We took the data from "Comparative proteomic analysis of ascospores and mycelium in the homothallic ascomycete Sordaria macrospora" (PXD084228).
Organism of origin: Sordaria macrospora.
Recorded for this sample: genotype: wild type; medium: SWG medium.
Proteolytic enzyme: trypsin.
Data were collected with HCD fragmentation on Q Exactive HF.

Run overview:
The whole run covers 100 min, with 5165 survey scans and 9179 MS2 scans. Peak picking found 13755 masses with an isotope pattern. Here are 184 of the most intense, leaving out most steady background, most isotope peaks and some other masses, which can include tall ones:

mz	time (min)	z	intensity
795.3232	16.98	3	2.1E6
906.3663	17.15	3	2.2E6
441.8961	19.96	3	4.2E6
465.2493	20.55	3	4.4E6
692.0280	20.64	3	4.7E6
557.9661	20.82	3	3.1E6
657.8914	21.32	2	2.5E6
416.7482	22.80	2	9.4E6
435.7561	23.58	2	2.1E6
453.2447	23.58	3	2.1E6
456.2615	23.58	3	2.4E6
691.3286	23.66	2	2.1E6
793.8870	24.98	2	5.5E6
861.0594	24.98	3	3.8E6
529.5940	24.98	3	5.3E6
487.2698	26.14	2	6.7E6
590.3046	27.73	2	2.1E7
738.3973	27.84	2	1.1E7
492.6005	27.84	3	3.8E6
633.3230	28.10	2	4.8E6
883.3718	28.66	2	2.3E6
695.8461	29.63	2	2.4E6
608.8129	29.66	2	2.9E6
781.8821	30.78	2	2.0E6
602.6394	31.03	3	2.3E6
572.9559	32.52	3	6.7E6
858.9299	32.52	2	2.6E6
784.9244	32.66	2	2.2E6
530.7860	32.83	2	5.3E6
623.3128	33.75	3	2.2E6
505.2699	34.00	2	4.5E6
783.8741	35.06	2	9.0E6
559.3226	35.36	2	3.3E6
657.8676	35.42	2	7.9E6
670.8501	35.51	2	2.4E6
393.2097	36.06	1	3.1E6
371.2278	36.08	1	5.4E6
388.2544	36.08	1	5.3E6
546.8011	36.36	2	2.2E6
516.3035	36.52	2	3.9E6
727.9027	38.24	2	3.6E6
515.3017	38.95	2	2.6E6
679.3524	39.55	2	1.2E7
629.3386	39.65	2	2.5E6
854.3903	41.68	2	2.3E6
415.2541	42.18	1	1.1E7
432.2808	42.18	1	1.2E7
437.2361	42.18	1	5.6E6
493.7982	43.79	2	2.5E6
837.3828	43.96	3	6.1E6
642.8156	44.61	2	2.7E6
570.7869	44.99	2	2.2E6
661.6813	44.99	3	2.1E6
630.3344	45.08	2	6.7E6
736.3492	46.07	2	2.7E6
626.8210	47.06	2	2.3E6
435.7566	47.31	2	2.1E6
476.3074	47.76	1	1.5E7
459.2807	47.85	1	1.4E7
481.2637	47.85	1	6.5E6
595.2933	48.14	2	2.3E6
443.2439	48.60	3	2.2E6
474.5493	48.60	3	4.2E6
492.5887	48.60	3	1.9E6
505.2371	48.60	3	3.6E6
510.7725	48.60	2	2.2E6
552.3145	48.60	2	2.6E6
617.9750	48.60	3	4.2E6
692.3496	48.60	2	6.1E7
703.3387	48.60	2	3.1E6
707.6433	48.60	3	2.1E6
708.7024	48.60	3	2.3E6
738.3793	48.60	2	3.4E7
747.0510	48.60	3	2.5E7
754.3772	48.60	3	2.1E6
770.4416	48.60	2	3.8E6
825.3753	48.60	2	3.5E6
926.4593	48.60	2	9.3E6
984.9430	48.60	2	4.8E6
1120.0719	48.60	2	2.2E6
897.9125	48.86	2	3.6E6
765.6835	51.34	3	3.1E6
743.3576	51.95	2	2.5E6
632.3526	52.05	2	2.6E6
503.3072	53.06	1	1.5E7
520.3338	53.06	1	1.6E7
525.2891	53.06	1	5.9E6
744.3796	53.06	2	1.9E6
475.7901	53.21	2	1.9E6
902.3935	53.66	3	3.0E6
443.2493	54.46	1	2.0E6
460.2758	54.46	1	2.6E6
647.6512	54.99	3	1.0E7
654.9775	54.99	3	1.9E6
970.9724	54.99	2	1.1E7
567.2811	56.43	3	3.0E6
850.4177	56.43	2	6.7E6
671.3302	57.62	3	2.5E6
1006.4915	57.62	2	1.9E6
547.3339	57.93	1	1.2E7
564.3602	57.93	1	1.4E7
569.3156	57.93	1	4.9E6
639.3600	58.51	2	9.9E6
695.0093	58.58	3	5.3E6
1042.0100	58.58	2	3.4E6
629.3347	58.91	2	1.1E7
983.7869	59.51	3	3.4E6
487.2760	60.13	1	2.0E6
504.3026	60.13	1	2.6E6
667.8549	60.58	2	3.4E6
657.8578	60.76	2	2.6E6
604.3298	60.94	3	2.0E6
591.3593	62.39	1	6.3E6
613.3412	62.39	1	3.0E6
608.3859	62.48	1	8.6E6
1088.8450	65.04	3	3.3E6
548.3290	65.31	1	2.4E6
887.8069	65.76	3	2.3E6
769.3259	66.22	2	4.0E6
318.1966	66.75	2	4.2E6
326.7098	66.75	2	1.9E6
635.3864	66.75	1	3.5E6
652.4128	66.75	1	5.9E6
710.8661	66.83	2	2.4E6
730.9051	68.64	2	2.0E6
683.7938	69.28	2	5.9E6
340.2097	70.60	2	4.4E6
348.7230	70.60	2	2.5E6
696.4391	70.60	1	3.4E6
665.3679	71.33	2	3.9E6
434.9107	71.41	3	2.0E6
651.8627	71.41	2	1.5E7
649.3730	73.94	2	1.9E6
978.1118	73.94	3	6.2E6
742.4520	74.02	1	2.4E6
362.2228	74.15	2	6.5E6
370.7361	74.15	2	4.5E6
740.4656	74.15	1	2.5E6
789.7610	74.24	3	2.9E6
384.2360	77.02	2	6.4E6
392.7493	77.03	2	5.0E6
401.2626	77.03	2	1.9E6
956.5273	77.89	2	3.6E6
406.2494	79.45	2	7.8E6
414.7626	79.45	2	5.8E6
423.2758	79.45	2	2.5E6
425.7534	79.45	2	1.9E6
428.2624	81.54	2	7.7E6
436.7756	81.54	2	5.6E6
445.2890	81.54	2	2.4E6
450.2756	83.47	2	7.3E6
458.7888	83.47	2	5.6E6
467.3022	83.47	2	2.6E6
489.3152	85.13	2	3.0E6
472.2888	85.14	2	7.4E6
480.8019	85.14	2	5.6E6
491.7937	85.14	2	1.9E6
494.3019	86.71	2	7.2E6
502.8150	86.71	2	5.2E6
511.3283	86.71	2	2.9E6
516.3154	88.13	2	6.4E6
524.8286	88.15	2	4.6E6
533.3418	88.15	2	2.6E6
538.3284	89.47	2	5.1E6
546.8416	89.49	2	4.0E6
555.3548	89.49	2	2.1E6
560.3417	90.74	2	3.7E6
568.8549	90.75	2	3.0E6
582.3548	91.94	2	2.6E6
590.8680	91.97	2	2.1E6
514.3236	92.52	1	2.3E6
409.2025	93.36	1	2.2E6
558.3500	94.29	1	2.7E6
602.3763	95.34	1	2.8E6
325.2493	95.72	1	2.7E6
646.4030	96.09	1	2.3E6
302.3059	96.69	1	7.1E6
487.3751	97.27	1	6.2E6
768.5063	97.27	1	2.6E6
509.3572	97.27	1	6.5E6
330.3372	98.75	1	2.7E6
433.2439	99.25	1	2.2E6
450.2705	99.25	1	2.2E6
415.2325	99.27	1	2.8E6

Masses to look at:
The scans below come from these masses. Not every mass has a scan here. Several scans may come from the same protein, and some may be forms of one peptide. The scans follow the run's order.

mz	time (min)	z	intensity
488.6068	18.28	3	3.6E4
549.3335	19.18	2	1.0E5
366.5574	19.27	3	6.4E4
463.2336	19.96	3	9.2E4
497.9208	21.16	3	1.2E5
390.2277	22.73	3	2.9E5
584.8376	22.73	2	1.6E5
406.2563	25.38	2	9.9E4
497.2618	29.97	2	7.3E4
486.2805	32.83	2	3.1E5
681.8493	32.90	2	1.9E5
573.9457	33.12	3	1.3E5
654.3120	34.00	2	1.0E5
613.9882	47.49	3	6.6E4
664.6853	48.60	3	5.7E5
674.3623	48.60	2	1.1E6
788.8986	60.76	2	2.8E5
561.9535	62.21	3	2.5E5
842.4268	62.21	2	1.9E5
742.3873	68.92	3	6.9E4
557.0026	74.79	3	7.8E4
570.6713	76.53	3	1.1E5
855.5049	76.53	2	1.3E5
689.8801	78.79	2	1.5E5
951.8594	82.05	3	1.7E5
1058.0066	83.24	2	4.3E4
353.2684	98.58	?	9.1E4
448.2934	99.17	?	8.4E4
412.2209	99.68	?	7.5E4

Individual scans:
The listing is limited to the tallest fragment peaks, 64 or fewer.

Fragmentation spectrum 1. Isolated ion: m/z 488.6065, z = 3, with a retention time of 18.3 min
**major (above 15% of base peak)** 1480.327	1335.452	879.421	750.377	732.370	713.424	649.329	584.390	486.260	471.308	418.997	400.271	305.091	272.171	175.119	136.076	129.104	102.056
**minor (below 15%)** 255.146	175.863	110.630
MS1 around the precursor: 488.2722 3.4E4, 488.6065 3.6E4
Ranked matches:
- LRESYTELAKPR with an M+1 precursor 0.99
Source protein: eIF-2-alpha kinase activator GCN1 (SMACR_07644, A0A8S8ZWV6)
Peak labels:
102.056 Imm-E
136.076 Imm-Y
175.119 y1
255.146 y2-NH3
272.171 y2
400.271 y3
471.308 y4
486.260 b4
584.390 y5
649.329 b5
713.424 y6
732.370 b6-H2O
750.377 b6
879.421 b7

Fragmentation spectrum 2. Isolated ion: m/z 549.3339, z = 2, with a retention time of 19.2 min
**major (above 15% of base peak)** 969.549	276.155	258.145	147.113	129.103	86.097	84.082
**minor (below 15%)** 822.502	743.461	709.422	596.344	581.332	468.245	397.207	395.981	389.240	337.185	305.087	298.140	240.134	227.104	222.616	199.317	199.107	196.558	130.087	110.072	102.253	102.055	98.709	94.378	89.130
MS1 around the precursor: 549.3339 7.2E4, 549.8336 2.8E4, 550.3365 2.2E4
Ranked matches:
- KPEAVAIIEK 0.99
Source protein: eIF-2-alpha kinase activator GCN1 (SMACR_07644, A0A8S8ZWV6)
Peak labels:
84.082 Imm-K-NH3
86.097 Imm-L/I
102.055 Imm-E
129.103 y1-H2O
130.087 y1-NH3
147.113 y1
199.107 int(PE-CO)
227.104 int(PE)
258.145 y2-H2O
276.155 y2
298.140 int(PEA)
337.185 b3-H2O
389.240 y3
397.207 int(PEAV)
468.245 int(PEAVA)
596.344 b6
709.422 b7
743.461 y7
822.502 b8
969.549 y9

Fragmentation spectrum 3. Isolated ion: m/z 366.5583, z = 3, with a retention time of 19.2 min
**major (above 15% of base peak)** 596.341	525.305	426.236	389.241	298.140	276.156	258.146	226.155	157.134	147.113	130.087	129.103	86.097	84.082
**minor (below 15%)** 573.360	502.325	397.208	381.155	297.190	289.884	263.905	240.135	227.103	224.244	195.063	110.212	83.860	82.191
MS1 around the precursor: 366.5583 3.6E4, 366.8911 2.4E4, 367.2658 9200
The same neutral mass as scan 2, at another charge and at about the same time. Recurring here: scan 2's b6, y1, y2 and y3.
Ranked matches:
- KPEAVAIIEK 0.99
Source protein: eIF-2-alpha kinase activator GCN1 (SMACR_07644, A0A8S8ZWV6)
Peak labels:
84.082 Imm-K-NH3
86.097 Imm-L/I
129.103 y1-H2O
130.087 y1-NH3
147.113 y1
226.155 b2
227.103 int(PE)
258.146 y2-H2O
276.156 y2
298.140 int(PEA)
389.241 y3
397.208 int(PEAV)
426.236 b4
502.325 y4
525.305 b5
573.360 y5
596.341 b6

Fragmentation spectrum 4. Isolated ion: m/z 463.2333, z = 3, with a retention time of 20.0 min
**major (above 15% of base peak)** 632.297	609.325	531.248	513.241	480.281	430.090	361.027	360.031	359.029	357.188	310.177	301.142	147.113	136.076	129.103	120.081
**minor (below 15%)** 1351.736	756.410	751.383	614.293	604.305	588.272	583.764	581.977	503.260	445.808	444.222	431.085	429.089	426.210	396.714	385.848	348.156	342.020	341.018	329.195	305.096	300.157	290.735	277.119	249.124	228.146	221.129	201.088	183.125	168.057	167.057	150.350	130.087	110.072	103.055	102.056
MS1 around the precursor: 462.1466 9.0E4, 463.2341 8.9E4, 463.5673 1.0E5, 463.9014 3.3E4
Ranked matches:
- RAESSTFEAVYK 0.99
Source protein: eIF-2-alpha kinase activator GCN1 (SMACR_07644, A0A8S8ZWV6)
Peak labels:
102.056 Imm-E
120.081 Imm-F
129.103 y1-H2O
130.087 y1-NH3
136.076 Imm-Y
147.113 y1
201.088 int(AE)
221.129 int(TF-CO)
228.146 b2
249.124 int(TF)
277.119 int(FE)
300.157 int(EAV)
310.177 y2
329.195 a3
348.156 int(FEA)
357.188 b3
426.210 b4-H2O
444.222 b4
480.281 y4
503.260 a5
513.241 b5-H2O
531.248 b5
604.305 a6
609.325 y5
614.293 b6-H2O
632.297 b6

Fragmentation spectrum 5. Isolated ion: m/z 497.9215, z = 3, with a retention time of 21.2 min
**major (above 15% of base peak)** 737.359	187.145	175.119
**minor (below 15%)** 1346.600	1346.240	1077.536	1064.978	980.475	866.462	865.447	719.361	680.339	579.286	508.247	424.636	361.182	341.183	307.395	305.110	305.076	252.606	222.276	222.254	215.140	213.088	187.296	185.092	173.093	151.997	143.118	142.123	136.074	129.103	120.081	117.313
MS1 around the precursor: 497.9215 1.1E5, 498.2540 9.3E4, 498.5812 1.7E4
Ranked matches:
- TLEAPDKGTAFADR 0.99
Source protein: eIF-2-alpha kinase activator GCN1 (SMACR_07644, A0A8S8ZWV6)
Peak labels:
120.081 Imm-F
173.093 int(TA)
175.119 y1
185.092 int(PD-CO)
187.145 a2
213.088 int(PD)
215.140 b2
341.183 int(PDK)
361.182 y3
508.247 y4
579.286 y5
680.339 y6
719.361 y7-H2O
737.359 y7
865.447 y8
980.475 y9
1077.536 y10

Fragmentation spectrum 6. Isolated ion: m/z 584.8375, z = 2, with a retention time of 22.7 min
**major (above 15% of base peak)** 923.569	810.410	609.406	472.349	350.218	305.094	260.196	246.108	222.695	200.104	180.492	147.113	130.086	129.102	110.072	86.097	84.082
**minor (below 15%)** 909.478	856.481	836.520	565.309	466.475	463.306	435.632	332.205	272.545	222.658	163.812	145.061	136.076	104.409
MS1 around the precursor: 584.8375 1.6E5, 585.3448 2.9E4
Ranked matches:
- SGTSNLHLVLK 0.99
Source protein: eIF-2-alpha kinase activator GCN1 (SMACR_07644, A0A8S8ZWV6)
Peak labels:
84.082 Imm-K-NH3
86.097 Imm-L/I
110.072 Imm-H
129.102 y1-H2O
130.086 y1-NH3
145.061 b2
147.113 y1
246.108 b3
260.196 y2
350.218 int(HLV)
463.306 int(LHLV)
472.349 y4
609.406 y5
810.410 b8
909.478 b9
923.569 y8

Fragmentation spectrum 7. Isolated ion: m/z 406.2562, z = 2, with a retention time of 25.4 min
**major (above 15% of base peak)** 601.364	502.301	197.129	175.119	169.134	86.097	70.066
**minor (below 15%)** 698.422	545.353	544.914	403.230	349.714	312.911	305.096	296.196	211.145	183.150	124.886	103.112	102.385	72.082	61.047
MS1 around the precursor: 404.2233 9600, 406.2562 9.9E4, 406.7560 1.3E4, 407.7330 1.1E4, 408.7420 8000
Ranked matches:
- IPVVIDR 0.99
Source protein: eIF-2-alpha kinase activator GCN1 (SMACR_07644, A0A8S8ZWV6)
Peak labels:
70.066 Imm-P
72.082 Imm-V
86.097 Imm-L/I
169.134 int(PV-CO)
175.119 y1
183.150 a2
197.129 int(PV)
211.145 b2
296.196 int(PVV)
349.714 y6++
403.230 y3
502.301 y4
601.364 y5
698.422 y6

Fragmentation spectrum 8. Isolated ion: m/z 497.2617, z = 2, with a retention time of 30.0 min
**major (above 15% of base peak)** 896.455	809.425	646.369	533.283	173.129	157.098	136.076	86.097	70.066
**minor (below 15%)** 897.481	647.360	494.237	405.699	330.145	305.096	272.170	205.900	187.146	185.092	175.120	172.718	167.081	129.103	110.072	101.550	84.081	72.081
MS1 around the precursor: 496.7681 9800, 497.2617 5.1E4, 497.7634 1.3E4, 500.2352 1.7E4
Ranked matches:
- PSYLFNPR 0.99
Source protein: eIF-2-alpha kinase activator GCN1 (SMACR_07644, A0A8S8ZWV6)
Peak labels:
70.066 Imm-P
86.097 Imm-L/I
136.076 Imm-Y
157.098 a2
167.081 b2-H2O
175.120 y1
185.092 b2
272.170 y2
330.145 b3-H2O
533.283 y4
646.369 y5
809.425 y6
896.455 y7

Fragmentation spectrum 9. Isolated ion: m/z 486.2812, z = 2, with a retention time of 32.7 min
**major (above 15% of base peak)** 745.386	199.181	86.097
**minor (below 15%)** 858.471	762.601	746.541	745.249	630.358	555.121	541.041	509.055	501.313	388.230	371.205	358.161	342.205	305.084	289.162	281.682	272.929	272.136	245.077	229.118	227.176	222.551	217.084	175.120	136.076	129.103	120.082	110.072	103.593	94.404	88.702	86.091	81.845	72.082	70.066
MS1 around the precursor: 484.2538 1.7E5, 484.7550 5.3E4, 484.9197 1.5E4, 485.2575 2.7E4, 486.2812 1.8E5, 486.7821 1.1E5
Ranked matches:
- LLDEIVNR 0.99
Source protein: eIF-2-alpha kinase activator GCN1 (SMACR_07644, A0A8S8ZWV6)
Peak labels:
72.082 Imm-V
86.097 Imm-L/I
175.120 y1
199.181 a2
217.084 int(DE-CO)
227.176 b2
229.118 int(LD)
245.077 int(DE)
272.136 y2-NH3
289.162 y2
342.205 b3
358.161 int(LDE)
371.205 y3-NH3
388.230 y3
501.313 y4
630.358 y5
745.386 y6
858.471 y7

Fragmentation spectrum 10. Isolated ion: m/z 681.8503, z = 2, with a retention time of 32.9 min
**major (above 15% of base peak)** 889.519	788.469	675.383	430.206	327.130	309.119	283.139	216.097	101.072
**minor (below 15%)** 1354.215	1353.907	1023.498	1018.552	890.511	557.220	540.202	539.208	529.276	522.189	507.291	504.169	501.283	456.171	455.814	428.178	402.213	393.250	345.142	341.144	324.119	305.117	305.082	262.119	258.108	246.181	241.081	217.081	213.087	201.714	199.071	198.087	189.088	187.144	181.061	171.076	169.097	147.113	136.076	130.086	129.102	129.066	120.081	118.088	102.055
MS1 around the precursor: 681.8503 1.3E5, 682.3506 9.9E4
Ranked matches:
- ESQETLPANFVK 0.99
Source protein: eIF-2-alpha kinase activator GCN1 (SMACR_07644, A0A8S8ZWV6)
Peak labels:
101.072 Imm-Q
102.055 a1
120.081 Imm-F
129.102 y1-H2O
130.086 y1-NH3
147.113 y1
169.097 int(PA)
189.088 a2
198.087 int(SQ-H2O)
199.071 b2-H2O
216.097 int(SQ)
217.081 b2
246.181 y2
258.108 int(QE)
262.119 int(NF)
283.139 int(PAN)
327.130 b3-H2O
345.142 b3
393.250 y3
430.206 int(PANF)
456.171 b4-H2O
507.291 y4
529.276 int(PANFV)
557.220 b5-H2O
675.383 y6
788.469 y7
889.519 y8
1018.552 y9

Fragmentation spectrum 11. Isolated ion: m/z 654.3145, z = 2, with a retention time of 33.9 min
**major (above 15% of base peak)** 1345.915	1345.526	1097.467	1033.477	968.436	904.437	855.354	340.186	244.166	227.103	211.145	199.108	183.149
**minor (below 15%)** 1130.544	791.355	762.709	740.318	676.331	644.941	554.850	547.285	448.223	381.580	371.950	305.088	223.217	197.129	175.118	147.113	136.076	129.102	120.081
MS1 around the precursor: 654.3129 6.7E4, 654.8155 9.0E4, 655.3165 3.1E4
Ranked matches:
- LPELDEYGM[+15.9949]PK 0.99
Source protein: eIF-2-alpha kinase activator GCN1 (SMACR_07644, A0A8S8ZWV6)
Peak labels:
129.102 y1-H2O
136.076 Imm-Y
147.113 y1
183.149 a2
199.108 int(PE-CO)
211.145 b2
227.103 int(PE)
244.166 y2
340.186 b3
448.223 y4
547.285 y5-CH4SO
676.331 y6-CH4SO
740.318 y6
791.355 y7-CH4SO
855.354 y7
904.437 y8-CH4SO
968.436 y8
1033.477 y9-CH4SO
1097.467 y9

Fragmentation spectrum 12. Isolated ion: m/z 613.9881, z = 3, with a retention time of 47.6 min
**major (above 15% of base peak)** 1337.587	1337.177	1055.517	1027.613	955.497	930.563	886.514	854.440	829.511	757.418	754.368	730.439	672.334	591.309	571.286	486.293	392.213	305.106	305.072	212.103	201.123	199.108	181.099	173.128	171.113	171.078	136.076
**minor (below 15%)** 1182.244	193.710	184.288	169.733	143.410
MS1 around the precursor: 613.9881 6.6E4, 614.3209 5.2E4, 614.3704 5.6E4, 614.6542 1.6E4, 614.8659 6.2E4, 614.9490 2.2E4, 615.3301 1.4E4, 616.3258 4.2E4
Ranked matches:
- RDAIDTLSTLYAQSSAK 0.90
Source protein: eIF-2-alpha kinase activator GCN1 (SMACR_07644, A0A8S8ZWV6)
Peak labels:
136.076 Imm-Y
201.123 y2-NH3
392.213 y4
571.286 b5
591.309 y6
672.334 b6
754.368 y7
854.440 b8-H2O
955.497 b9-H2O
1055.517 y10

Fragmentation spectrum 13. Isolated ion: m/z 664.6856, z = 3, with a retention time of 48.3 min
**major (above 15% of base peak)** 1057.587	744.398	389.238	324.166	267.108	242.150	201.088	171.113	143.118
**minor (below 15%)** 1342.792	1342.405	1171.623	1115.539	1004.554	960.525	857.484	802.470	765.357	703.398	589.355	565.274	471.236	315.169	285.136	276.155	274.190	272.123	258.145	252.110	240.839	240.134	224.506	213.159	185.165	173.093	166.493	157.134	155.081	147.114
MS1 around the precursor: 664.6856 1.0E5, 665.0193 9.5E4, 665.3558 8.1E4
Ranked matches:
- GLAEALEHNPSAVNSILEK 0.99
Source protein: eIF-2-alpha kinase activator GCN1 (SMACR_07644, A0A8S8ZWV6)
Peak labels:
143.118 a2
147.114 y1
171.113 b2
173.093 int(AE-CO)
201.088 int(AE)
242.150 b3
252.110 int(HN)
258.145 y2-H2O
267.108 int(EH)
272.123 int(AEA)
276.155 y2
389.238 y3
589.355 y5
703.398 y6
802.470 y7
960.525 y9
1057.587 y10
1171.623 y11

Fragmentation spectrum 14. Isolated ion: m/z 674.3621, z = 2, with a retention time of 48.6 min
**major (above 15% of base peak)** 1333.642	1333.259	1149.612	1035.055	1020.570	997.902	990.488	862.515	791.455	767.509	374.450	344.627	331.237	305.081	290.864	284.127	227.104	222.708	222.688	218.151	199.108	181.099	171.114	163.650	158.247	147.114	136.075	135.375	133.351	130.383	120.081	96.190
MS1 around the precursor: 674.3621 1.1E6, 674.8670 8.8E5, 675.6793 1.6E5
Ranked matches:
- TPEGTAFVDVLAK 0.99
Source protein: eIF-2-alpha kinase activator GCN1 (SMACR_07644, A0A8S8ZWV6)
Peak labels:
120.081 Imm-F
147.114 y1
171.114 a2
181.099 b2-H2O
199.108 b2
218.151 y2
227.104 int(PE)
284.127 int(PEG)
331.237 y3
791.455 y7
862.515 y8
1020.570 y10
1149.612 y11

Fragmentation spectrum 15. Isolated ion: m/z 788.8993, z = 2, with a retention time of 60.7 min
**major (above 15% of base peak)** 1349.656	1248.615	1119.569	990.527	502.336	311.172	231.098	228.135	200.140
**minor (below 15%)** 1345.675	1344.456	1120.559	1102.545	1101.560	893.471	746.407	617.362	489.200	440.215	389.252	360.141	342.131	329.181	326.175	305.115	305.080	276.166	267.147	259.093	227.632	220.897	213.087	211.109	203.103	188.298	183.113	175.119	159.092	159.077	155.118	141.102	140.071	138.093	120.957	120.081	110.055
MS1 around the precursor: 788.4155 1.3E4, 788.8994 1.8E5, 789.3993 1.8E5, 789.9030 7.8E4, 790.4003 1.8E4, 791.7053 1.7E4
Ranked matches:
- NLTEEPFEDLITR 0.99
Source protein: eIF-2-alpha kinase activator GCN1 (SMACR_07644, A0A8S8ZWV6)
Peak labels:
120.081 Imm-F
175.119 y1
200.140 a2
203.103 int(TE-CO)
211.109 b2-NH3
213.087 int(TE-H2O)
228.135 b2
231.098 int(TE)
259.093 int(EE)
276.166 y2
311.172 b3-H2O
329.181 b3
342.131 int(TEE-H2O)
360.141 int(TEE)
389.252 y3
440.215 b4-H2O
489.200 int(PFED)
502.336 y4
617.362 y5
746.407 y6
893.471 y7
990.527 y8
1101.560 y9-H2O
1102.545 y9-NH3
1119.569 y9
1248.615 y10
1349.656 y11

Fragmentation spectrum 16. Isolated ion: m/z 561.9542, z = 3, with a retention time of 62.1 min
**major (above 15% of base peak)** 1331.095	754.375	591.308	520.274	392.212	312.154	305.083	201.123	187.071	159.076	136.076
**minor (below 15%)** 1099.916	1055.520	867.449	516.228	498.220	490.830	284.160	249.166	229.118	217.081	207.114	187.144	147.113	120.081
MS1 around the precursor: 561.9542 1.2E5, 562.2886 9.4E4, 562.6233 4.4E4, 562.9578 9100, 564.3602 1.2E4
Compared with scan 12, the neutral mass is about 156.10 Da lighter. Recurring here: scan 12's y4, y6, y7 and y10. Moved by the same mass: scan 12's b6 to 516.228 (b5 here).
Ranked matches:
- DAIDTLSTLYAQSSAK 0.99
Source protein: eIF-2-alpha kinase activator GCN1 (SMACR_07644, A0A8S8ZWV6)
Peak labels:
136.076 Imm-Y
147.113 y1
159.076 a2
187.071 b2
201.123 y2-NH3
217.081 int(DT)
229.118 int(ID)
392.212 y4
498.220 b5-H2O
516.228 b5
520.274 y5
591.308 y6
754.375 y7
867.449 y8
1055.520 y10

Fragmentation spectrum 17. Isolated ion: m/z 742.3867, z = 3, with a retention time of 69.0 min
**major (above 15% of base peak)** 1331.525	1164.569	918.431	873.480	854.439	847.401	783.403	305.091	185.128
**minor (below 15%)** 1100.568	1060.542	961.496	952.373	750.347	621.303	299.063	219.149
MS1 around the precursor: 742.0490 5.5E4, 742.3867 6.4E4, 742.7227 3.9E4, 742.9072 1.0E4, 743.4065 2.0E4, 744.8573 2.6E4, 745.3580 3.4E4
Ranked matches:
- LAAYSAAAELVFVAPETM[+15.9949]TPR with an M+1 precursor 0.90
Source protein: eIF-2-alpha kinase activator GCN1 (SMACR_07644, A0A8S8ZWV6)
Peak labels:
185.128 b2
621.303 y5
750.347 y6
783.403 y7-CH4SO
847.401 y7
854.439 y8-CH4SO
918.431 y8
961.496 b10
1100.568 y10-CH4SO
1164.569 y10

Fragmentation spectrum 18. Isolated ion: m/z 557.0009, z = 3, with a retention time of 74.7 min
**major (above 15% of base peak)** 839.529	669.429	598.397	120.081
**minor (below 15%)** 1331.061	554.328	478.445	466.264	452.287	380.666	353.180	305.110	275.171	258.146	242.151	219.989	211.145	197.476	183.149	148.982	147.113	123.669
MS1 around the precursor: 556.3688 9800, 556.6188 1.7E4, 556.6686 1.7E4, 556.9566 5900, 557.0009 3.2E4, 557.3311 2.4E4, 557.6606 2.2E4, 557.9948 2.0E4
Ranked matches:
- QGIALAFQGIAPLLQK with an M+1 precursor 0.90
Source protein: eIF-2-alpha kinase activator GCN1 (SMACR_07644, A0A8S8ZWV6)
Peak labels:
120.081 Imm-F
147.113 y1
183.149 int(PL-CO)
211.145 int(PL)
242.151 int(LQ)
258.146 y2-NH3
275.171 y2
353.180 b4-NH3
452.287 int(PLLQ)
466.264 b5-NH3
554.328 b6
598.397 y5
669.429 y6
839.529 y8

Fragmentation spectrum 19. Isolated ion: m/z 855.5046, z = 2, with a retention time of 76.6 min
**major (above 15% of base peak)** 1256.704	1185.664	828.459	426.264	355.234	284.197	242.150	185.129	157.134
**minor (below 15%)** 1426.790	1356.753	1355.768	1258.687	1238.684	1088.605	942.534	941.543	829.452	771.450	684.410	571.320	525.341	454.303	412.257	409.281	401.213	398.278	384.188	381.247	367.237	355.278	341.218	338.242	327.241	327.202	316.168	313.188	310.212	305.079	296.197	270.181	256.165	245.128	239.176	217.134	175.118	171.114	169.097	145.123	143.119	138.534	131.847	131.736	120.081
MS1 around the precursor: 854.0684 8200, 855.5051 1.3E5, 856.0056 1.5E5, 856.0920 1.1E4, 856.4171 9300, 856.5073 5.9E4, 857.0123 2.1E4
Ranked matches:
- ALVAVAPFIGSIGLPER 0.99
Source protein: eIF-2-alpha kinase activator GCN1 (SMACR_07644, A0A8S8ZWV6)
Peak labels:
120.081 Imm-F
143.119 int(VA-CO)
157.134 a2
169.097 int(AP)
171.114 int(VA)
175.118 y1
185.129 b2
217.134 int(PF-CO)
242.150 int(AVA)
245.128 int(PF)
270.181 int(VAV)
284.197 b3
316.168 int(APF)
327.241 a4
341.218 int(VAVA)
355.234 b4
384.188 y3-NH3
401.213 y3
454.303 b5
525.341 b6
571.320 y5
684.410 y6
828.459 y8
941.543 y9
1088.605 y10
1185.664 y11
1238.684 y12-H2O
1256.704 y12
1355.768 y13

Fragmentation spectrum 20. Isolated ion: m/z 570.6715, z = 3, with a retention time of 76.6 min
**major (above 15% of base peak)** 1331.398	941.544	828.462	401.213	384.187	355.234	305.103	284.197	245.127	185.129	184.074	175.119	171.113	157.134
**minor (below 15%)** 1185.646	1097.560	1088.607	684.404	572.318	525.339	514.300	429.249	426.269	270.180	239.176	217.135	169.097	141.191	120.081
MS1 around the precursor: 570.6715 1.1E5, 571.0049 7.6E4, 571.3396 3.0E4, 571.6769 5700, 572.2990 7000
The same neutral mass as scan 19, at another charge and at about the same time. Recurring here: that scan's b4, b6, y1, y3, y6, y8, y9 and y10.
Ranked matches:
- ALVAVAPFIGSIGLPER 0.99
Source protein: eIF-2-alpha kinase activator GCN1 (SMACR_07644, A0A8S8ZWV6)
Peak labels:
120.081 Imm-F
157.134 a2
169.097 int(AP)
171.113 int(VA)
175.119 y1
185.129 b2
217.135 int(PF-CO)
245.127 int(PF)
270.180 int(VAV)
284.197 b3
355.234 b4
384.187 y3-NH3
401.213 y3
429.249 int(APFI)
514.300 y4
525.339 b6
684.404 y6
828.462 y8
941.544 y9
1088.607 y10

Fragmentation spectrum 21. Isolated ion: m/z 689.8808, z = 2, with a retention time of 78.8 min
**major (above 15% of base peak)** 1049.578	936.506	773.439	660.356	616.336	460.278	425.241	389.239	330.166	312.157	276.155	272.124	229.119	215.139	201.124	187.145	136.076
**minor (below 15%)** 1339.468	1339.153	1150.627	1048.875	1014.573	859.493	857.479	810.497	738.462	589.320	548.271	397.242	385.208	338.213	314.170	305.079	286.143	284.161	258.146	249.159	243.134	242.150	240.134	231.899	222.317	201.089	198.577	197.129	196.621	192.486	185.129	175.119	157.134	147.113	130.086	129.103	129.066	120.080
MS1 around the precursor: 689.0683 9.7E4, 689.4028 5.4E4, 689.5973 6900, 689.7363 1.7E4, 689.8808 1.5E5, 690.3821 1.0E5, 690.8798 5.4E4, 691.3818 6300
Ranked matches:
- DLTLYLAEALEK 0.99
Source protein: eIF-2-alpha kinase activator GCN1 (SMACR_07644, A0A8S8ZWV6)
Peak labels:
129.103 y1-H2O
130.086 y1-NH3
136.076 Imm-Y
147.113 y1
157.134 int(LA-CO)
185.129 int(LA)
187.145 int(LT-CO)
197.129 int(LT-H2O)
201.124 a2
215.139 int(LT)
229.119 b2
243.134 int(LE)
258.146 y2-H2O
272.124 int(AEA)
276.155 y2
312.157 b3-H2O
314.170 int(LAE)
330.166 b3
385.208 int(LAEA)
389.239 y3
425.241 b4-H2O
460.278 y4
589.320 y5
660.356 y6
773.439 y7
936.506 y8
1049.578 y9
1150.627 y10

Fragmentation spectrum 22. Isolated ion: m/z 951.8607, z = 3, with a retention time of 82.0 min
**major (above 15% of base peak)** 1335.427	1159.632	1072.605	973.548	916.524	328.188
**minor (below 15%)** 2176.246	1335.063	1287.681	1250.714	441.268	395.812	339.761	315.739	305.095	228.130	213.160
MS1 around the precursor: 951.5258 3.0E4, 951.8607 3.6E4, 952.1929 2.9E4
Ranked matches:
- IVDLIQQNLNVSEVQSVGPLEAAIFR with an M+1 precursor 0.85
Source protein: eIF-2-alpha kinase activator GCN1 (SMACR_07644, A0A8S8ZWV6)
Peak labels:
213.160 b2
328.188 b3
441.268 b4
916.524 y8
973.548 y9
1072.605 y10
1159.632 y11
1250.714 b11
1287.681 y12

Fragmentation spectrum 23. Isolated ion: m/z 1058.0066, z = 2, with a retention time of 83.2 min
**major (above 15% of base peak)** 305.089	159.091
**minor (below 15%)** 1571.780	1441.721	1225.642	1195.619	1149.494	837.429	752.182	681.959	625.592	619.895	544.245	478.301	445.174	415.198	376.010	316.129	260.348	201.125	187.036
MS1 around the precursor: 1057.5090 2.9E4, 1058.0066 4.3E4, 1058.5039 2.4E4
Ranked matches:
- DIWEESEFQITEELAFK with an M+1 precursor 0.90
Source protein: eIF-2-alpha kinase activator GCN1 (SMACR_07644, A0A8S8ZWV6)
Peak labels:
159.091 Imm-W
201.125 a2
316.129 int(WE)
415.198 b3
445.174 int(WEE)
478.301 y4
544.245 b4
837.429 y7
1225.642 y10
1441.721 y12

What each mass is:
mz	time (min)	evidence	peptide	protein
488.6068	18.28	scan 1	LRESYTELAKPR with an M+1 precursor	eIF-2-alpha kinase activator GCN1 (A0A8S8ZWV6)
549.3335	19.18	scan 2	KPEAVAIIEK	eIF-2-alpha kinase activator GCN1 (A0A8S8ZWV6)
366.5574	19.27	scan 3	KPEAVAIIEK	eIF-2-alpha kinase activator GCN1 (A0A8S8ZWV6)
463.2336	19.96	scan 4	RAESSTFEAVYK	eIF-2-alpha kinase activator GCN1 (A0A8S8ZWV6)
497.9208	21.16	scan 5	TLEAPDKGTAFADR	eIF-2-alpha kinase activator GCN1 (A0A8S8ZWV6)
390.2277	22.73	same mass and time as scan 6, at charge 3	SGTSNLHLVLK	eIF-2-alpha kinase activator GCN1 (A0A8S8ZWV6)
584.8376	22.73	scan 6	SGTSNLHLVLK	eIF-2-alpha kinase activator GCN1 (A0A8S8ZWV6)
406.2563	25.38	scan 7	IPVVIDR	eIF-2-alpha kinase activator GCN1 (A0A8S8ZWV6)
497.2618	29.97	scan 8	PSYLFNPR	eIF-2-alpha kinase activator GCN1 (A0A8S8ZWV6)
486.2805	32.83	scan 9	LLDEIVNR	eIF-2-alpha kinase activator GCN1 (A0A8S8ZWV6)
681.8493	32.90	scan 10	ESQETLPANFVK	eIF-2-alpha kinase activator GCN1 (A0A8S8ZWV6)
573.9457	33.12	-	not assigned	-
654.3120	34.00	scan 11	LPELDEYGM[+15.9949]PK	eIF-2-alpha kinase activator GCN1 (A0A8S8ZWV6)
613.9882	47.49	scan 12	RDAIDTLSTLYAQSSAK	eIF-2-alpha kinase activator GCN1 (A0A8S8ZWV6)
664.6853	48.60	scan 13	GLAEALEHNPSAVNSILEK	eIF-2-alpha kinase activator GCN1 (A0A8S8ZWV6)
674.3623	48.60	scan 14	TPEGTAFVDVLAK	eIF-2-alpha kinase activator GCN1 (A0A8S8ZWV6)
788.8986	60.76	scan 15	NLTEEPFEDLITR	eIF-2-alpha kinase activator GCN1 (A0A8S8ZWV6)
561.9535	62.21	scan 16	DAIDTLSTLYAQSSAK	eIF-2-alpha kinase activator GCN1 (A0A8S8ZWV6)
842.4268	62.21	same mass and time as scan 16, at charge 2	DAIDTLSTLYAQSSAK	eIF-2-alpha kinase activator GCN1 (A0A8S8ZWV6)
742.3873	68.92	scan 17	LAAYSAAAELVFVAPETM[+15.9949]TPR with an M+1 precursor	eIF-2-alpha kinase activator GCN1 (A0A8S8ZWV6)
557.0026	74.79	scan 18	QGIALAFQGIAPLLQK with an M+1 precursor	eIF-2-alpha kinase activator GCN1 (A0A8S8ZWV6)
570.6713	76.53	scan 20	ALVAVAPFIGSIGLPER	eIF-2-alpha kinase activator GCN1 (A0A8S8ZWV6)
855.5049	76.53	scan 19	ALVAVAPFIGSIGLPER	eIF-2-alpha kinase activator GCN1 (A0A8S8ZWV6)
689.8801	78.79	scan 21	DLTLYLAEALEK	eIF-2-alpha kinase activator GCN1 (A0A8S8ZWV6)
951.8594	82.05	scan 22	IVDLIQQNLNVSEVQSVGPLEAAIFR with an M+1 precursor	eIF-2-alpha kinase activator GCN1 (A0A8S8ZWV6)
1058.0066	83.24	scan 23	DIWEESEFQITEELAFK with an M+1 precursor	eIF-2-alpha kinase activator GCN1 (A0A8S8ZWV6)
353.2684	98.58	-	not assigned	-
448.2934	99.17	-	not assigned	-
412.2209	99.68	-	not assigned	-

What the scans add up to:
- Scans 1, 2, 3, 4, 5, 6, 7, 8, 9, 10, 11, 12, 13, 14, 15, 16, 17, 18, 19, 20, 21, 22 and 23: 21 peptides of eIF-2-alpha kinase activator GCN1 (SMACR_07644, A0A8S8ZWV6). These scans cover residues 144-155, 222-231, 470-481, 525-536, 551-558, 574-590, 612-628, 665-675, 740-747, 759-818, 966-978, 1140-1156, 1175-1216, 1228-1243, 1296-1309 and 1332-1338 of its 2703 residues.